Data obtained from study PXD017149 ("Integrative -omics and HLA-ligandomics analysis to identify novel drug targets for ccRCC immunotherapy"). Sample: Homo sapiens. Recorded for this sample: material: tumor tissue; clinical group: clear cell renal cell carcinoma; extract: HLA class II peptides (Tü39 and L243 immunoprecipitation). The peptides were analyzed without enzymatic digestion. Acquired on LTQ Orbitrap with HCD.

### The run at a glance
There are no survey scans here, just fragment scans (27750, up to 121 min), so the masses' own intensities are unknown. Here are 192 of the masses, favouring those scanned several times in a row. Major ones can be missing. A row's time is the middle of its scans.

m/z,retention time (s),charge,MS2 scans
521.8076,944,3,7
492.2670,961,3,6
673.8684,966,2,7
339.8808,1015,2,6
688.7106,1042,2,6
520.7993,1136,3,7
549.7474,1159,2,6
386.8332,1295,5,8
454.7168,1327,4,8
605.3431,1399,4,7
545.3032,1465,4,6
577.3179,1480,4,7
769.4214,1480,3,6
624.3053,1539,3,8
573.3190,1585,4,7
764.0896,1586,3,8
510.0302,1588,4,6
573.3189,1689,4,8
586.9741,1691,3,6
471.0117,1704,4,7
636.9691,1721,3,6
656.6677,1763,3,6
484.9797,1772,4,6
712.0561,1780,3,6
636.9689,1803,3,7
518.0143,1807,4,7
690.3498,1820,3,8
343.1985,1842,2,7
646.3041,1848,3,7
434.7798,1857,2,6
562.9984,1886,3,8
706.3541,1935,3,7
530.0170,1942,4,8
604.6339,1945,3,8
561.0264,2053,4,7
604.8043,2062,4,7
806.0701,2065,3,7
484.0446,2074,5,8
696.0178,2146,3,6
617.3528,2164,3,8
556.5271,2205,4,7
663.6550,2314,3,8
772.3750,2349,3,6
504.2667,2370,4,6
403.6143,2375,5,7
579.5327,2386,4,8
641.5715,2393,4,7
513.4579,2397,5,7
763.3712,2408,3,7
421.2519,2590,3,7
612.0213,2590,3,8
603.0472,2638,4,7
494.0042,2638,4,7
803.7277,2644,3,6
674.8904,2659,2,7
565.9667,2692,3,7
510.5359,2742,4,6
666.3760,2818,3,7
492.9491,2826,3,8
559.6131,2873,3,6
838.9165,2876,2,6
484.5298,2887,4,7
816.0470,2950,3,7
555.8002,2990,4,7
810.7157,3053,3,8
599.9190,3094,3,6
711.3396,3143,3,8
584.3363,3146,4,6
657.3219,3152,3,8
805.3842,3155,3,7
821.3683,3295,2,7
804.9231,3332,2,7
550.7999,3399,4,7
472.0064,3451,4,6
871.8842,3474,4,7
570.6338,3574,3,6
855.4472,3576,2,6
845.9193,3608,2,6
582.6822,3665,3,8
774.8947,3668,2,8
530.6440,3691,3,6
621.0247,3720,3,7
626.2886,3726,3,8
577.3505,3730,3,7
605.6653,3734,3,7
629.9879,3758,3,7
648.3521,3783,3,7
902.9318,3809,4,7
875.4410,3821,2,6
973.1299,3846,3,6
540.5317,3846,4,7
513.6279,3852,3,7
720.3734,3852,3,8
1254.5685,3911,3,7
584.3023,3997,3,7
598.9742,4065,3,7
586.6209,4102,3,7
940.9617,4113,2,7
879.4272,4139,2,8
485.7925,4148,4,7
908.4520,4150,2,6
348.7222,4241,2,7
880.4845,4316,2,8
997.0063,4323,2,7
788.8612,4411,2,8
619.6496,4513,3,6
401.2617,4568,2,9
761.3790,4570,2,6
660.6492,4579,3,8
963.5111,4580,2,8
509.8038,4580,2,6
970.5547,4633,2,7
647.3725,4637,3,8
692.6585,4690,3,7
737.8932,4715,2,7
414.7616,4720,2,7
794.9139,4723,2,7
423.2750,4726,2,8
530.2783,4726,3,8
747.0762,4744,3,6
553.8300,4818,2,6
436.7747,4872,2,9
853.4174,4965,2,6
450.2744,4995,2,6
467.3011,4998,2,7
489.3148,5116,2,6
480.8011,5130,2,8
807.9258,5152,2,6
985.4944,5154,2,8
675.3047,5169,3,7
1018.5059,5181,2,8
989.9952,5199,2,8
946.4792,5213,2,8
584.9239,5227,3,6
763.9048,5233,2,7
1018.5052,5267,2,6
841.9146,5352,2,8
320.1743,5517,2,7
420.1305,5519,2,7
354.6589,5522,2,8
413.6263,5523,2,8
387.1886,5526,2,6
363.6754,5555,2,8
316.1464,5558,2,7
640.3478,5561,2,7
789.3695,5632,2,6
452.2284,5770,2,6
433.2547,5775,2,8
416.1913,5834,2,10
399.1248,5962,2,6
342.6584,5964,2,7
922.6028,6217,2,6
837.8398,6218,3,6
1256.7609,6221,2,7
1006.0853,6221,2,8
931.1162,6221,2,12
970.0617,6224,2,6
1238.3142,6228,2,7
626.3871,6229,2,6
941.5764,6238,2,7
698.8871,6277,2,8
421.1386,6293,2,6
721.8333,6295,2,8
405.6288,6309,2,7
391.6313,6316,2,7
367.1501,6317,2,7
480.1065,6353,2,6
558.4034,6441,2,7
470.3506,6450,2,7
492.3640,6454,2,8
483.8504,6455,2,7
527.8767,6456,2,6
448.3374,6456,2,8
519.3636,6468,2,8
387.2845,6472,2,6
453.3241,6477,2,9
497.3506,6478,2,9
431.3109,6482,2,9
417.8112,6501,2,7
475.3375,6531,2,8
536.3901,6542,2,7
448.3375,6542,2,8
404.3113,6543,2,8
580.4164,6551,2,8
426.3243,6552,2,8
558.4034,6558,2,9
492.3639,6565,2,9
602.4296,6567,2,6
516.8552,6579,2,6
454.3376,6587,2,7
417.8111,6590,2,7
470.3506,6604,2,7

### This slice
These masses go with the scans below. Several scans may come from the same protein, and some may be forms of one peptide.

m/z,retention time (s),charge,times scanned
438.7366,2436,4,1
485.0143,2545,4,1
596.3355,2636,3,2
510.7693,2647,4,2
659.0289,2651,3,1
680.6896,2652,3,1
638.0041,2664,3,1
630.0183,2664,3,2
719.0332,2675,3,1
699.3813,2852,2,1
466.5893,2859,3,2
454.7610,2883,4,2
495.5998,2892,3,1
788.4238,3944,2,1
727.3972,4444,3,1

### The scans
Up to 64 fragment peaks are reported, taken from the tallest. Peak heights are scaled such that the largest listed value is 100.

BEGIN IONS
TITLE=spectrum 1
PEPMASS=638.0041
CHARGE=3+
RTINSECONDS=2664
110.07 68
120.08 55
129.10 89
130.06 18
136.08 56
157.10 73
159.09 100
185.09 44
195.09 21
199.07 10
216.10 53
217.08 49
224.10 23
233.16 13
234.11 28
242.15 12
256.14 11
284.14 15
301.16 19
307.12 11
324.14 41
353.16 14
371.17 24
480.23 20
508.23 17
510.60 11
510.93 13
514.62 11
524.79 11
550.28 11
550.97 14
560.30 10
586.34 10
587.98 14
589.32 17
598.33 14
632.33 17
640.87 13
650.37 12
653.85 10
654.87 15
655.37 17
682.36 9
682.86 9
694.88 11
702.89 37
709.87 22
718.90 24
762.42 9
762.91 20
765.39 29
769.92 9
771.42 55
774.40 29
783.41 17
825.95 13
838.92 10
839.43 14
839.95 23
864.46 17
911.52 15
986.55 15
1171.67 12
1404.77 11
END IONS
Candidates:
- SPWHGFTIHRAKFIQS (90%)
Matched peaks: imm(H) = 110.07, imm(F) = 120.08, a2+ = 157.10, imm(W) = 159.09, b2+ = 185.09, internal-HG = 195.09, y2-H2O+ = 216.10, y2-NH3+ = 217.08, y2+ = 234.11, internal-IQ = 242.15, internal-PW-CO = 256.14, internal-PW = 284.14, internal-WH = 324.14, b3-H2O+ = 353.16, b3+ = 371.17, a4+ = 480.23, b4+ = 508.23, y13+++ = 514.62, precursor-NH3+++ = 632.33, y12++ = 702.89, b12++ = 709.87, y13-H2O++ = 762.42, y13-NH3++ = 762.91, y13++ = 771.42, b13-H2O++ = 774.40, b13++ = 783.41, b14++ = 839.95, y14++ = 864.46, y8+ = 986.55, y12+ = 1404.77

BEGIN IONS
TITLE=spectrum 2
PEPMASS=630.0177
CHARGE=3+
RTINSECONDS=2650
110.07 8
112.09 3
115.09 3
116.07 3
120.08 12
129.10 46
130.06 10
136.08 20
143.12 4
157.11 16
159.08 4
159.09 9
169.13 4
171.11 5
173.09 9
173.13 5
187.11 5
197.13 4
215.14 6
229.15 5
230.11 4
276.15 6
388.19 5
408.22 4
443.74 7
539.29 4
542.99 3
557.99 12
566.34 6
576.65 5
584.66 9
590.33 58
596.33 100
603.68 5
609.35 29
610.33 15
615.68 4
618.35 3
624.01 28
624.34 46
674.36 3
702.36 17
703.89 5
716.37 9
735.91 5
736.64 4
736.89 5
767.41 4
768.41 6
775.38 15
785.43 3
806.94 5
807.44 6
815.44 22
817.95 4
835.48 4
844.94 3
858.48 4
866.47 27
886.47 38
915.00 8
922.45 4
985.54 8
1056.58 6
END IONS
Candidates:
- RPVEGYLAVAVVRRSDT (99%)
Matched peaks: imm(R-NH3) = 112.09, imm(Y) = 136.08, b7++ = 408.22, b8++ = 443.74, b5+ = 539.29, precursor-H2O+++ = 624.01, precursor-NH3+++ = 624.34, a6+ = 674.36, b6+ = 702.36, y13++ = 703.89, y6-NH3+ = 716.37, y14++ = 768.41, b7+ = 815.44, y15++ = 817.95, a8+ = 858.48, y16++ = 866.47, b8+ = 886.47, b9+ = 985.54, b10+ = 1056.58

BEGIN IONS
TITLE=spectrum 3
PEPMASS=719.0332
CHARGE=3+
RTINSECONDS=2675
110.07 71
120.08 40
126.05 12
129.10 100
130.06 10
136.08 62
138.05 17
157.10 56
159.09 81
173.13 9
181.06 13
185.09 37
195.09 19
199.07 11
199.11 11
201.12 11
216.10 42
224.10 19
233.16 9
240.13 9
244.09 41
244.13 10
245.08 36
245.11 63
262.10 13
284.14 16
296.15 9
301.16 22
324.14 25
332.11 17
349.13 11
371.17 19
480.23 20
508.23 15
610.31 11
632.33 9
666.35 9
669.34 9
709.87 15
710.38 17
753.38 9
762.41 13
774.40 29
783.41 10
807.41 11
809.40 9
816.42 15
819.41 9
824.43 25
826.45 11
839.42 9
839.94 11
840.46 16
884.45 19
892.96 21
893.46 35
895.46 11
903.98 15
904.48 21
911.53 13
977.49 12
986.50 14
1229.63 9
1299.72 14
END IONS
Compared with scan 1, this peptide measures about 243.09 Da heavier. Recurring here: scan 1's b2+, b3+, b4+, b12++ and b13++. Moved by the same mass, divided by the ion's charge: that scan's y8+ to 1229.63 (y10+ here), y12++ to 824.43 (y14++ here), y13++ to 892.96 (y15++ here).
Candidates:
- SPWHGFTIHRAKFIQSQD (99%)
Matched peaks: imm(H) = 110.07, imm(F) = 120.08, a2+ = 157.10, imm(W) = 159.09, b2+ = 185.09, internal-HG = 195.09, internal-QS = 216.10, y2-H2O+ = 244.09, y2-NH3+ = 245.08, y2+ = 262.10, internal-PW = 284.14, internal-WH-CO = 296.15, internal-WH = 324.14, y3-NH3+ = 332.11, y3+ = 349.13, b3+ = 371.17, a4+ = 480.23, b4+ = 508.23, b10++ = 610.31, b12++ = 709.87, b12++ iso1 = 710.38, b13-H2O++ = 774.40, b13++ = 783.41, y14++ = 824.43, y15-NH3++ = 884.45, y15++ = 892.96, y15++ iso1 = 893.46, b15-NH3++ = 895.46, b15++ = 903.98, b15++ iso1 = 904.48, y16-NH3++ = 977.49, y10+ = 1229.63

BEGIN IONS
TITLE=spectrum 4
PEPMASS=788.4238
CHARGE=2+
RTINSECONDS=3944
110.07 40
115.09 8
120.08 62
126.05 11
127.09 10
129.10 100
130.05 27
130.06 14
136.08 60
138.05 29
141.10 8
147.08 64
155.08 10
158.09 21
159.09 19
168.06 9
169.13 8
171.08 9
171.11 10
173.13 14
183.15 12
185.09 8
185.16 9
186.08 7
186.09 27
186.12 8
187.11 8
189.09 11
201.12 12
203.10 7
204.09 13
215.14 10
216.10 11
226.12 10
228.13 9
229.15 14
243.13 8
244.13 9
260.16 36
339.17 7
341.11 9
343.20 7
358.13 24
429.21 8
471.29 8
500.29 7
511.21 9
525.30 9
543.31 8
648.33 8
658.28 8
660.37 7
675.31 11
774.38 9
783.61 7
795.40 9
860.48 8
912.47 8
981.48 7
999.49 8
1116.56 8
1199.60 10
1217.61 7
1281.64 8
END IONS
Candidates:
- NAGDVAFVKDVTVLQ (99%)
Matched peaks: imm(F) = 120.08, y1-NH3+ = 130.05, y1+ = 147.08, a2+ = 158.09, b2+ = 186.09, y2-NH3+ = 243.13, y2+ = 260.16, b4-NH3+ = 341.11, internal-VKD = 343.20, b4+ = 358.13, b6-NH3+ = 511.21, b7-NH3+ = 658.28, b7+ = 675.31, b8+ = 774.38, b10-H2O+ = 999.49, b11+ = 1116.56, b12-H2O+ = 1199.60, b12+ = 1217.61

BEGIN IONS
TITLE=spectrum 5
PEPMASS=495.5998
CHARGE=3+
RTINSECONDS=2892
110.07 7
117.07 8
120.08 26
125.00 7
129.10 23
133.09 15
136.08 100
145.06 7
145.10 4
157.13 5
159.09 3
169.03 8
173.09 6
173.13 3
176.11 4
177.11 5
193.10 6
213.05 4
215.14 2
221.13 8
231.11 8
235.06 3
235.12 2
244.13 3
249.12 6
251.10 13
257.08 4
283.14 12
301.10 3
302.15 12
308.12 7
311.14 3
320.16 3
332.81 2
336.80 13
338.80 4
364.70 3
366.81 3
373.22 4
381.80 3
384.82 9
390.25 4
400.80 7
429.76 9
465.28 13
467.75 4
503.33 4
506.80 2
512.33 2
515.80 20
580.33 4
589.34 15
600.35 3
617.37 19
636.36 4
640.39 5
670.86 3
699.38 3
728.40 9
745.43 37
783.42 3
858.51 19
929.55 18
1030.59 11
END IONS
Candidates:
- SGYFTAIQNLRKS (99%)
Matched peaks: a2+ = 117.07, imm(F) = 120.08, imm(Y) = 136.08, b2+ = 145.06, internal-TA-CO = 145.10, internal-TA = 173.09, internal-FT-CO = 221.13, internal-FT-H2O = 231.11, internal-FT = 249.12, internal-YF-CO = 283.14, internal-FTA-H2O = 302.15, b3+ = 308.12, internal-YF = 311.14, internal-FTA = 320.16, y6-NH3++ = 364.70, y6++ = 373.22, y3+ = 390.25, y7++ = 429.76, y8++ = 465.28, y4+ = 503.33, y9-H2O++ = 506.80, internal-NLRK = 512.33, y9++ = 515.80, y10-H2O++ = 580.33, y10++ = 589.34, y5-NH3+ = 600.35, y5+ = 617.37, y11++ = 670.86, y12++ = 699.38, y6-NH3+ = 728.40, y6+ = 745.43, y7+ = 858.51, y8+ = 929.55, y9+ = 1030.59

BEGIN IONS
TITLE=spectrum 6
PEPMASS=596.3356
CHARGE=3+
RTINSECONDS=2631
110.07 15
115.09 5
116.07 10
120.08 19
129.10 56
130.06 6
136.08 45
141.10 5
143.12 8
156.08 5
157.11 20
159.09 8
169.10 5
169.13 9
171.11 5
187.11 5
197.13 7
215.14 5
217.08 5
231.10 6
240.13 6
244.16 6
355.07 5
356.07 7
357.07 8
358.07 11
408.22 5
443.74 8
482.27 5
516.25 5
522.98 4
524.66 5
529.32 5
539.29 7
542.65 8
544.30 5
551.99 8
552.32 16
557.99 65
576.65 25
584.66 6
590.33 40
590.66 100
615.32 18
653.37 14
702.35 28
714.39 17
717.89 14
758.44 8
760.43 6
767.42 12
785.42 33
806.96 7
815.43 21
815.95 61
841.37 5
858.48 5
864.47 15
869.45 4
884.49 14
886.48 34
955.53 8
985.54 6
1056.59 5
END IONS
Against scan 2, this peptide measures about 101.05 Da lighter. The peaks in common include scan 2's b5+, b6+, b7+, b7++, b8+, b8++, b9+ and b10+. Shifted by that mass, divided by the ion's charge: scan 2's y13++ to 653.37 (y12++ here), y14++ to 717.89 (y13++ here), y15++ to 767.42 (y14++ here), y16++ to 815.95 (y15++ here).
Candidates:
- RPVEGYLAVAVVRRSD (99%)
Matched peaks: imm(Y) = 136.08, internal-AV-CO = 143.12, internal-PV-CO = 169.13, internal-AV = 171.11, internal-PV = 197.13, b7++ = 408.22, b8++ = 443.74, b4+ = 482.27, y4-NH3+ = 516.25, b5+ = 539.29, y15+++ = 544.30, precursor-H2O+++ = 590.33, precursor-NH3+++ = 590.66, y5-NH3+ = 615.32, y12++ = 653.37, b6+ = 702.35, y6-NH3+ = 714.39, y13++ = 717.89, y14++ = 767.42, y7-NH3+ = 785.42, b7+ = 815.43, y15++ = 815.95, a8+ = 858.48, b8-NH3+ = 869.45, y8-NH3+ = 884.49, b8+ = 886.48, y9-NH3+ = 955.53, b9+ = 985.54, b10+ = 1056.59

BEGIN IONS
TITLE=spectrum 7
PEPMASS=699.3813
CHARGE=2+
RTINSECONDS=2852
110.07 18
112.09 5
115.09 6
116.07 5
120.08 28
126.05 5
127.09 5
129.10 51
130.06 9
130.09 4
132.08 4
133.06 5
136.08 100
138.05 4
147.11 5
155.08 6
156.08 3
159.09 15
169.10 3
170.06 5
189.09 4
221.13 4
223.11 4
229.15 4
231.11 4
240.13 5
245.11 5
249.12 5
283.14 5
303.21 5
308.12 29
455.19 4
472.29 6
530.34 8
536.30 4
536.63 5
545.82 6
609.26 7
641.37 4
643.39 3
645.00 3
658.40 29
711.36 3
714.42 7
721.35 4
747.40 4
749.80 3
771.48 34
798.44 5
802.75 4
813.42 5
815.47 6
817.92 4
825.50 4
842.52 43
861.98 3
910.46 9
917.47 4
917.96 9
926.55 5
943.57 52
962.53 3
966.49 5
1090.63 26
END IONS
Compared with scan 5, the neutral mass is about 87.03 Da lighter. Recurring here: scan 5's b3+. Shifted by that mass: that scan's y3+ to 303.21 (y2+ here), y5+ to 530.34 (y4+ here), y6+ to 658.40 (y5+ here), y7+ to 771.48 (y6+ here), y8+ to 842.52 (y7+ here).
Candidates:
- SGYFTAIQNLRK (99%)
Matched peaks: imm(R-NH3) = 112.09, imm(F) = 120.08, y1-H2O+ = 129.10, y1-NH3+ = 130.09, imm(Y) = 136.08, y1+ = 147.11, internal-FT-CO = 221.13, internal-FT-H2O = 231.11, internal-FT = 249.12, y2+ = 303.21, b3+ = 308.12, b4+ = 455.19, y8++ = 472.29, y4+ = 530.34, y9++ = 545.82, b6-H2O+ = 609.26, y5-NH3+ = 641.37, y5+ = 658.40, y6+ = 771.48, y7-NH3+ = 825.50, y7+ = 842.52, y8+ = 943.57, y9+ = 1090.63

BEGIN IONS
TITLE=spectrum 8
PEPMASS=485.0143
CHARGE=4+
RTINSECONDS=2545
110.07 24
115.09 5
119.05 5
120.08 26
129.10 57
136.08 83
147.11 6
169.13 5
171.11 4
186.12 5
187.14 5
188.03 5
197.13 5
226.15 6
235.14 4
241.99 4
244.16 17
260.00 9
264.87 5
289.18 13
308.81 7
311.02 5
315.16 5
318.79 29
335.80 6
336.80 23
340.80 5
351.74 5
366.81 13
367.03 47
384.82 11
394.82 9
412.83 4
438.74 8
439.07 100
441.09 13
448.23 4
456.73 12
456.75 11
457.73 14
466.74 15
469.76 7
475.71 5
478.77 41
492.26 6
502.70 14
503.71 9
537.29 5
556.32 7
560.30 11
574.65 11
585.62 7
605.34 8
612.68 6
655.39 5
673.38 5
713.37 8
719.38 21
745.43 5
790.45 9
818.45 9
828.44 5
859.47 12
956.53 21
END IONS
Candidates:
- YARTINVYPNFRPTPK (99%)
Matched peaks: imm(F) = 120.08, y1-H2O+ = 129.10, imm(Y) = 136.08, y1+ = 147.11, y2-H2O+ = 226.15, y2+ = 244.16, y8-H2O++ = 469.76, y8++ = 478.77, b4+ = 492.26, y9++ = 560.30, b5+ = 605.34, internal-PNFRPT = 713.37, b6+ = 719.38, y6+ = 745.43, a7+ = 790.45, b7+ = 818.45, y7+ = 859.47, y8+ = 956.53

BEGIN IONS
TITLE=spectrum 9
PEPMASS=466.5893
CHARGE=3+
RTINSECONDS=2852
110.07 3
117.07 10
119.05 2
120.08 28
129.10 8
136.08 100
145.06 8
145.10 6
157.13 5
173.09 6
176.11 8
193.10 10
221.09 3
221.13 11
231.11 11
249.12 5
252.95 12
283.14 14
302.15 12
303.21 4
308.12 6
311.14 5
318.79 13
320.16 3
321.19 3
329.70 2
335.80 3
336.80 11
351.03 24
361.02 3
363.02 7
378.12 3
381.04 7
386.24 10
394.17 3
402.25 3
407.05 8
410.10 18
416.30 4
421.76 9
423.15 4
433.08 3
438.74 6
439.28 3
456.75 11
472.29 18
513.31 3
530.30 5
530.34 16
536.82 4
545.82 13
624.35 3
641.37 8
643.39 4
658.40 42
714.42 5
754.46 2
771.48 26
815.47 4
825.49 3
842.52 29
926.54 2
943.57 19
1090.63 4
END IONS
Same neutral mass as scan 7, in a different charge state and at about the same time. The peaks in common include that scan's y4+, y5+, y6+, y7+, y8+, y8++, y9+ and y9++.
Candidates:
- SGYFTAIQNLRK (99%)
Matched peaks: a2+ = 117.07, imm(F) = 120.08, y1-H2O+ = 129.10, imm(Y) = 136.08, b2+ = 145.06, internal-TA-CO = 145.10, internal-TA = 173.09, internal-GY-CO = 193.10, internal-GY = 221.09, internal-FT-CO = 221.13, internal-FT-H2O = 231.11, internal-FT = 249.12, internal-YF-CO = 283.14, internal-FTA-H2O = 302.15, y2+ = 303.21, b3+ = 308.12, internal-YF = 311.14, internal-FTA = 320.16, y5-NH3++ = 321.19, y5++ = 329.70, y6++ = 386.24, y3+ = 416.30, y7++ = 421.76, y8++ = 472.29, y4-NH3+ = 513.31, y4+ = 530.34, y9-H2O++ = 536.82, y9++ = 545.82, y5-NH3+ = 641.37, y5+ = 658.40, y6-NH3+ = 754.46, y6+ = 771.48, y7-NH3+ = 825.49, y7+ = 842.52, y8-NH3+ = 926.54, y8+ = 943.57, y9+ = 1090.63

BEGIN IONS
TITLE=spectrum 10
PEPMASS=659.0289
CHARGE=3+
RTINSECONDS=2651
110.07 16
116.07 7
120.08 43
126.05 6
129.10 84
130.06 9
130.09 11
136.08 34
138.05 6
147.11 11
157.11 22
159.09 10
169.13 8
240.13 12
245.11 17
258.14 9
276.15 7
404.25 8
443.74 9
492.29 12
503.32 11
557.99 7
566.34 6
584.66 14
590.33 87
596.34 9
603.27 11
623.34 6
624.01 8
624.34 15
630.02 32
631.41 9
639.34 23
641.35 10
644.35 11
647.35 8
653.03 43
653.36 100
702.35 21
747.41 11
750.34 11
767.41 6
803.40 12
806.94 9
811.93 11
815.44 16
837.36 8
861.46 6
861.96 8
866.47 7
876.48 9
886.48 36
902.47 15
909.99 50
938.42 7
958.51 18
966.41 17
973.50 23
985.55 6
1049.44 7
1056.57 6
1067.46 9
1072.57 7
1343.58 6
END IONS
Against scan 2, this peptide measures about 87.03 Da heavier. Shared peaks include scan 2's b6+, b7+, b8+, b8++, b9+ and b10+. Shifted by that mass, divided by the ion's charge: that scan's y13++ to 747.41 (y14++ here), y14++ to 811.93 (y15++ here), y15++ to 861.46 (y16++ here), y16++ to 909.99 (y17++ here).
Candidates:
- RPVEGYLAVAVVRRSDTS (99%)
Matched peaks: imm(Y) = 136.08, b8++ = 443.74, precursor-H2O+++ = 653.03, precursor-NH3+++ = 653.36, b6+ = 702.35, y14++ = 747.41, y7-NH3+ = 803.40, y15++ = 811.93, b7+ = 815.44, y16++ = 861.46, y16++ iso1 = 861.96, b16-NH3++ = 876.48, b8+ = 886.48, y8-NH3+ = 902.47, y17++ = 909.99, y9-NH3+ = 973.50, b9+ = 985.55, b10+ = 1056.57, y10-NH3+ = 1072.57
Likely also present: MREWFSETFQKVKEK, 3+, precursor 658.34. Ions: y1+ = 147.11, y2+ = 276.15, y3+ = 404.25, y4+ = 503.32, b4+ = 603.27, y5+ = 631.41, b5+ = 750.34, b6+ = 837.36, b7+ = 966.41, b8+ = 1067.46

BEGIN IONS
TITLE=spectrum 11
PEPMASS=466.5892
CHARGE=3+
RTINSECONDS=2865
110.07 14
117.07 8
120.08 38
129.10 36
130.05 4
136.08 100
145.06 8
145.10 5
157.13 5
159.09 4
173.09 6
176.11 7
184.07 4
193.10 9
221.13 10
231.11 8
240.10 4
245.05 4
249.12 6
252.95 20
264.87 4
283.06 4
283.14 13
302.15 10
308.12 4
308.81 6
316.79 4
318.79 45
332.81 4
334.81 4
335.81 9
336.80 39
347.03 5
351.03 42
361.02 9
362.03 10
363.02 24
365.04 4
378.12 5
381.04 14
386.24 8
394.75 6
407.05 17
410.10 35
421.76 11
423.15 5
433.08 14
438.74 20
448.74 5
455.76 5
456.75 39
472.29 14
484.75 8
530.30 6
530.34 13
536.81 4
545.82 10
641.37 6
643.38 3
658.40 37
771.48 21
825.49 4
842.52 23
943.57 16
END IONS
Same precursor as scan 9 and at about the same time. Recurring here: that scan's y5+, y6+, y6++, y7+, y7++, y8+, y8++ and y9++.
Candidates:
- SGYFTAIQNLRK (99%)
Matched peaks: a2+ = 117.07, imm(F) = 120.08, y1-H2O+ = 129.10, imm(Y) = 136.08, b2+ = 145.06, b3+ = 308.12, y6++ = 386.24, y7++ = 421.76, y8++ = 472.29, y4+ = 530.34, y9-H2O++ = 536.81, y9++ = 545.82, y5-NH3+ = 641.37, y5+ = 658.40, y6+ = 771.48, y7-NH3+ = 825.49, y7+ = 842.52, y8+ = 943.57

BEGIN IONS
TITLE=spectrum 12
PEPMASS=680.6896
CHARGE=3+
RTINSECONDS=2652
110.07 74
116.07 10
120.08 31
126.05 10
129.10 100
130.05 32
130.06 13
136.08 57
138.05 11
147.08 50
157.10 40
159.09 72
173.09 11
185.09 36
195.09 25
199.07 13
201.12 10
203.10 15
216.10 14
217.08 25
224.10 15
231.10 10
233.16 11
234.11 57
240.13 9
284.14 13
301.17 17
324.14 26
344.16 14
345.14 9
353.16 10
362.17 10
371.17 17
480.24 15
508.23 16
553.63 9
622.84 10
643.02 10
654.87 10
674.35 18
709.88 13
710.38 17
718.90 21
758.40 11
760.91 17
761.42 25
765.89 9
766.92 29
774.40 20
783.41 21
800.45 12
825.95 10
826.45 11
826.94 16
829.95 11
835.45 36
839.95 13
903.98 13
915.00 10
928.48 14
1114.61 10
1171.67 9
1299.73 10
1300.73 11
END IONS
Relative to scan 3, the neutral mass is about 115.03 Da lighter. Shared peaks include that scan's b2+, b3+, b4+, b12++, b13++ and b15++. Shifted by that mass, divided by the ion's charge: scan 3's y2+ to 147.08 (y1+ here), y3+ to 234.11 (y2+ here), y10+ to 1114.61 (y9+ here), y14++ to 766.92 (y13++ here), y15++ to 835.45 (y14++ here).
Candidates:
- SPWHGFTIHRAKFIQSQ (99%)
Matched peaks: imm(H) = 110.07, imm(F) = 120.08, y1-NH3+ = 130.05, y1+ = 147.08, a2+ = 157.10, imm(W) = 159.09, b2+ = 185.09, internal-HG = 195.09, y2-H2O+ = 216.10, y2-NH3+ = 217.08, y2+ = 234.11, internal-PW = 284.14, internal-WH = 324.14, y3-H2O+ = 344.16, y3-NH3+ = 345.14, b3-H2O+ = 353.16, y3+ = 362.17, b3+ = 371.17, a4+ = 480.24, b4+ = 508.23, b12++ = 709.88, b12++ iso1 = 710.38, y13-NH3++ = 758.40, y13++ = 766.92, b13-H2O++ = 774.40, b13++ = 783.41, y14-H2O++ = 826.45, y14-NH3++ = 826.94, y14++ = 835.45, b14++ = 839.95, b15++ = 903.98, y15++ = 928.48, y9+ = 1114.61

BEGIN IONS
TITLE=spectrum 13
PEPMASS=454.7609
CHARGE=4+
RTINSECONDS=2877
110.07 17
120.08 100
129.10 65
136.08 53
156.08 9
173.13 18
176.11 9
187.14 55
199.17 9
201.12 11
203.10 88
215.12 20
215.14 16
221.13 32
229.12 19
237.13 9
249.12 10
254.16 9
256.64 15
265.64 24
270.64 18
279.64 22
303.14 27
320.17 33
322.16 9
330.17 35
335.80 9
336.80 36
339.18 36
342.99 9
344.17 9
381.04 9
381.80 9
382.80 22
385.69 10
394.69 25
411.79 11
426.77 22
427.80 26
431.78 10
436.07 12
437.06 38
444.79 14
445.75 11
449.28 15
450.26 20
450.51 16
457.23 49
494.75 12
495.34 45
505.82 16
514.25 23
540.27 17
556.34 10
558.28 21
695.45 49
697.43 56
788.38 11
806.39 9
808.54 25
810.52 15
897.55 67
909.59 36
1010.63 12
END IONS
Candidates:
- YRHTFTLSLPRLKPS (99%)
Matched peaks: imm(H) = 110.07, imm(F) = 120.08, imm(Y) = 136.08, internal-LS-CO = 173.13, internal-TL-CO = 187.14, internal-LS = 201.12, y2+ = 203.10, internal-TL = 215.14, internal-TF-CO = 221.13, b3++ = 229.12, internal-TF = 249.12, internal-PR = 254.16, b4-H2O++ = 270.64, b4++ = 279.64, b2-NH3+ = 303.14, b2+ = 320.17, b5-H2O++ = 344.17, b6-H2O++ = 394.69, y8++ = 449.28, precursor-H2O++++ = 450.26, precursor-NH3++++ = 450.51, b3+ = 457.23, b8-H2O++ = 494.75, internal-PRLK = 495.34, y9++ = 505.82, b4-H2O+ = 540.27, y10++ = 556.34, b4+ = 558.28, y6+ = 697.43, b6-H2O+ = 788.38, b6+ = 806.39, y7+ = 810.52, y8+ = 897.55, y9+ = 1010.63

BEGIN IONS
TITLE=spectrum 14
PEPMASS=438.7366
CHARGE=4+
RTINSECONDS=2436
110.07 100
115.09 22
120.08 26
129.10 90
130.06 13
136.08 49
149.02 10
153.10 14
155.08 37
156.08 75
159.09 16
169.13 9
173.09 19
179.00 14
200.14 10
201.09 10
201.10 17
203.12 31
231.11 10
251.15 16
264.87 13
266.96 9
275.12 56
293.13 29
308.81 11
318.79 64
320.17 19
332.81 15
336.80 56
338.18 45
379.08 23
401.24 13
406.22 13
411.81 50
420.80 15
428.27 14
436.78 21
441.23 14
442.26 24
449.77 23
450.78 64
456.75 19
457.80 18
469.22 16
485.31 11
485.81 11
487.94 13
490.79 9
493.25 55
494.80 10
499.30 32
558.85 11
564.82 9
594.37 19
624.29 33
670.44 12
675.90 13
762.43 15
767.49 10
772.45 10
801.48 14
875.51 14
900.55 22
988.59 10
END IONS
Candidates:
- KKKWVMVPMMSLHH (99%)
Matched peaks: imm(H) = 110.07, b2++ = 129.10, y1+ = 156.08, imm(W) = 159.09, y2-H2O+ = 275.12, y2+ = 293.13, internal-SLH-H2O = 320.17, internal-SLH = 338.18, b6++ = 401.24, y3+ = 406.22, b7-NH3++ = 442.26, b7++ = 450.78, internal-MSLH = 469.22, b8-NH3++ = 490.79, y4+ = 493.25, b8++ = 499.30, b9++ = 564.82, y5+ = 624.29, b5+ = 670.44, b6+ = 801.48, b7+ = 900.55

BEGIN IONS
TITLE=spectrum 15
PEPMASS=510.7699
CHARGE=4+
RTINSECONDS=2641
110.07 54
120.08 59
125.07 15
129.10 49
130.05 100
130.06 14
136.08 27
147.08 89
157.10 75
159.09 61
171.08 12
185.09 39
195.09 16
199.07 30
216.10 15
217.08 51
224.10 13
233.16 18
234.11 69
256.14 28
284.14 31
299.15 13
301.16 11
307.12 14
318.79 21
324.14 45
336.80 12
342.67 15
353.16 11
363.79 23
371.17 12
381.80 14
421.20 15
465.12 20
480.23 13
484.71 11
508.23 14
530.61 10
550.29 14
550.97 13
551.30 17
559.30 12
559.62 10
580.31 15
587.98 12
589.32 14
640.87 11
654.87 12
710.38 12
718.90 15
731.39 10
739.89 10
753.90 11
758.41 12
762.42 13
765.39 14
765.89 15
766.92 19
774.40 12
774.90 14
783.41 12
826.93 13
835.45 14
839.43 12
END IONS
Same neutral mass as scan 12, in a different charge state and at about the same time. Shared peaks include scan 12's b2+, b3+, b4+, b13++, y1+, y2+, y13++ and y14++.
Candidates:
- SPWHGFTIHRAKFIQSQ (90%)
Matched peaks: imm(H) = 110.07, imm(F) = 120.08, y1-NH3+ = 130.05, y1+ = 147.08, a2+ = 157.10, imm(W) = 159.09, b2+ = 185.09, internal-HG = 195.09, y2-H2O+ = 216.10, y2-NH3+ = 217.08, y2+ = 234.11, internal-PW-CO = 256.14, internal-PW = 284.14, internal-WH = 324.14, b3-H2O+ = 353.16, b3+ = 371.17, internal-PWH = 421.20, a4+ = 480.23, b4+ = 508.23, y13-NH3++ = 758.41, y13++ = 766.92, b13-H2O++ = 774.40, b13-H2O++ iso1 = 774.90, b13++ = 783.41, y14-NH3++ = 826.93, y14++ = 835.45

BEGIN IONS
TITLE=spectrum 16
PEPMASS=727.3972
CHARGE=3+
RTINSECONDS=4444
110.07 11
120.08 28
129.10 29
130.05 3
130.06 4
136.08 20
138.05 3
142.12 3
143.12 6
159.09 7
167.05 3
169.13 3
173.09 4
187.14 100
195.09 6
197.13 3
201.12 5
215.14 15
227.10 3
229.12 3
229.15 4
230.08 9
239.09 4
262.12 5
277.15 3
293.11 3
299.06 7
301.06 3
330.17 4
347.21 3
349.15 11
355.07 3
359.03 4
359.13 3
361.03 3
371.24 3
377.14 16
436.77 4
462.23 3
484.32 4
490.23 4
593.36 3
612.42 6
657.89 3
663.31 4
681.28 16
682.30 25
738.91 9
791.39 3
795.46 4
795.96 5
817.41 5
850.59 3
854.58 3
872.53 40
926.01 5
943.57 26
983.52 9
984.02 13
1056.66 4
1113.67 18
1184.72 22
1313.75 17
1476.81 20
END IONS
Candidates:
- TLDGGFIYEAGLAPYKLRPV (99%)
Matched peaks: imm(F) = 120.08, imm(Y) = 136.08, a2+ = 187.14, b2-H2O+ = 197.13, internal-LD-CO = 201.12, b2+ = 215.14, internal-LD = 229.12, internal-DGG = 230.08, internal-GGF = 262.12, internal-IY = 277.15, internal-YE = 293.11, b3+ = 330.17, y3+ = 371.24, internal-DGGF = 377.14, y7++ = 436.77, y4+ = 484.32, y5+ = 612.42, y13++ = 738.91, y14++ = 795.46, y14++ iso1 = 795.96, y7+ = 872.53, y17++ = 926.01, y8+ = 943.57, b18++ = 983.52, b18++ iso1 = 984.02, y9+ = 1056.66, y10+ = 1113.67, y11+ = 1184.72, y12+ = 1313.75, y13+ = 1476.81

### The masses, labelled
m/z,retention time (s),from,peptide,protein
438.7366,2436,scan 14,KKKWVMVPMMSLHH,SERPINA3
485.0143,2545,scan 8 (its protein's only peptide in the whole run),YARTINVYPNFRPTPK,NDUFB4 (rests on one peptide)
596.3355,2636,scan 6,RPVEGYLAVAVVRRSD,LTF
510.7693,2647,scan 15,SPWHGFTIHRAKFIQSQ,CSF1R
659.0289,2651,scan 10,RPVEGYLAVAVVRRSDTS,LTF
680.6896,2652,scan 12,SPWHGFTIHRAKFIQSQ,CSF1R
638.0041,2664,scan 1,SPWHGFTIHRAKFIQS,CSF1R
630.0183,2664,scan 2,RPVEGYLAVAVVRRSDT,LTF
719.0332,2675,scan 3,SPWHGFTIHRAKFIQSQD,CSF1R
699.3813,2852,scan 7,SGYFTAIQNLRK,LTF
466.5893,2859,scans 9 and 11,SGYFTAIQNLRK,LTF
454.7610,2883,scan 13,YRHTFTLSLPRLKPS,CSF1R
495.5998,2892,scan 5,SGYFTAIQNLRKS,LTF
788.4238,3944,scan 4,NAGDVAFVKDVTVLQ,LTF
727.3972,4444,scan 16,TLDGGFIYEAGLAPYKLRPV,LTF

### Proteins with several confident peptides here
- Scans 1, 3, 12, 13 and 15: 4 peptides of Macrophage colony-stimulating factor 1 receptor (CSF1R, P07333). These scans cover residues 157-174 and 360-374 of its 972 residues.
- Scans 2, 4, 5, 6, 7, 9, 10, 11 and 16: 7 peptides of Lactotransferrin (LTF, P02788). These scans cover residues 77-96, 341-353, 449-466 and 557-571 of its 710 residues.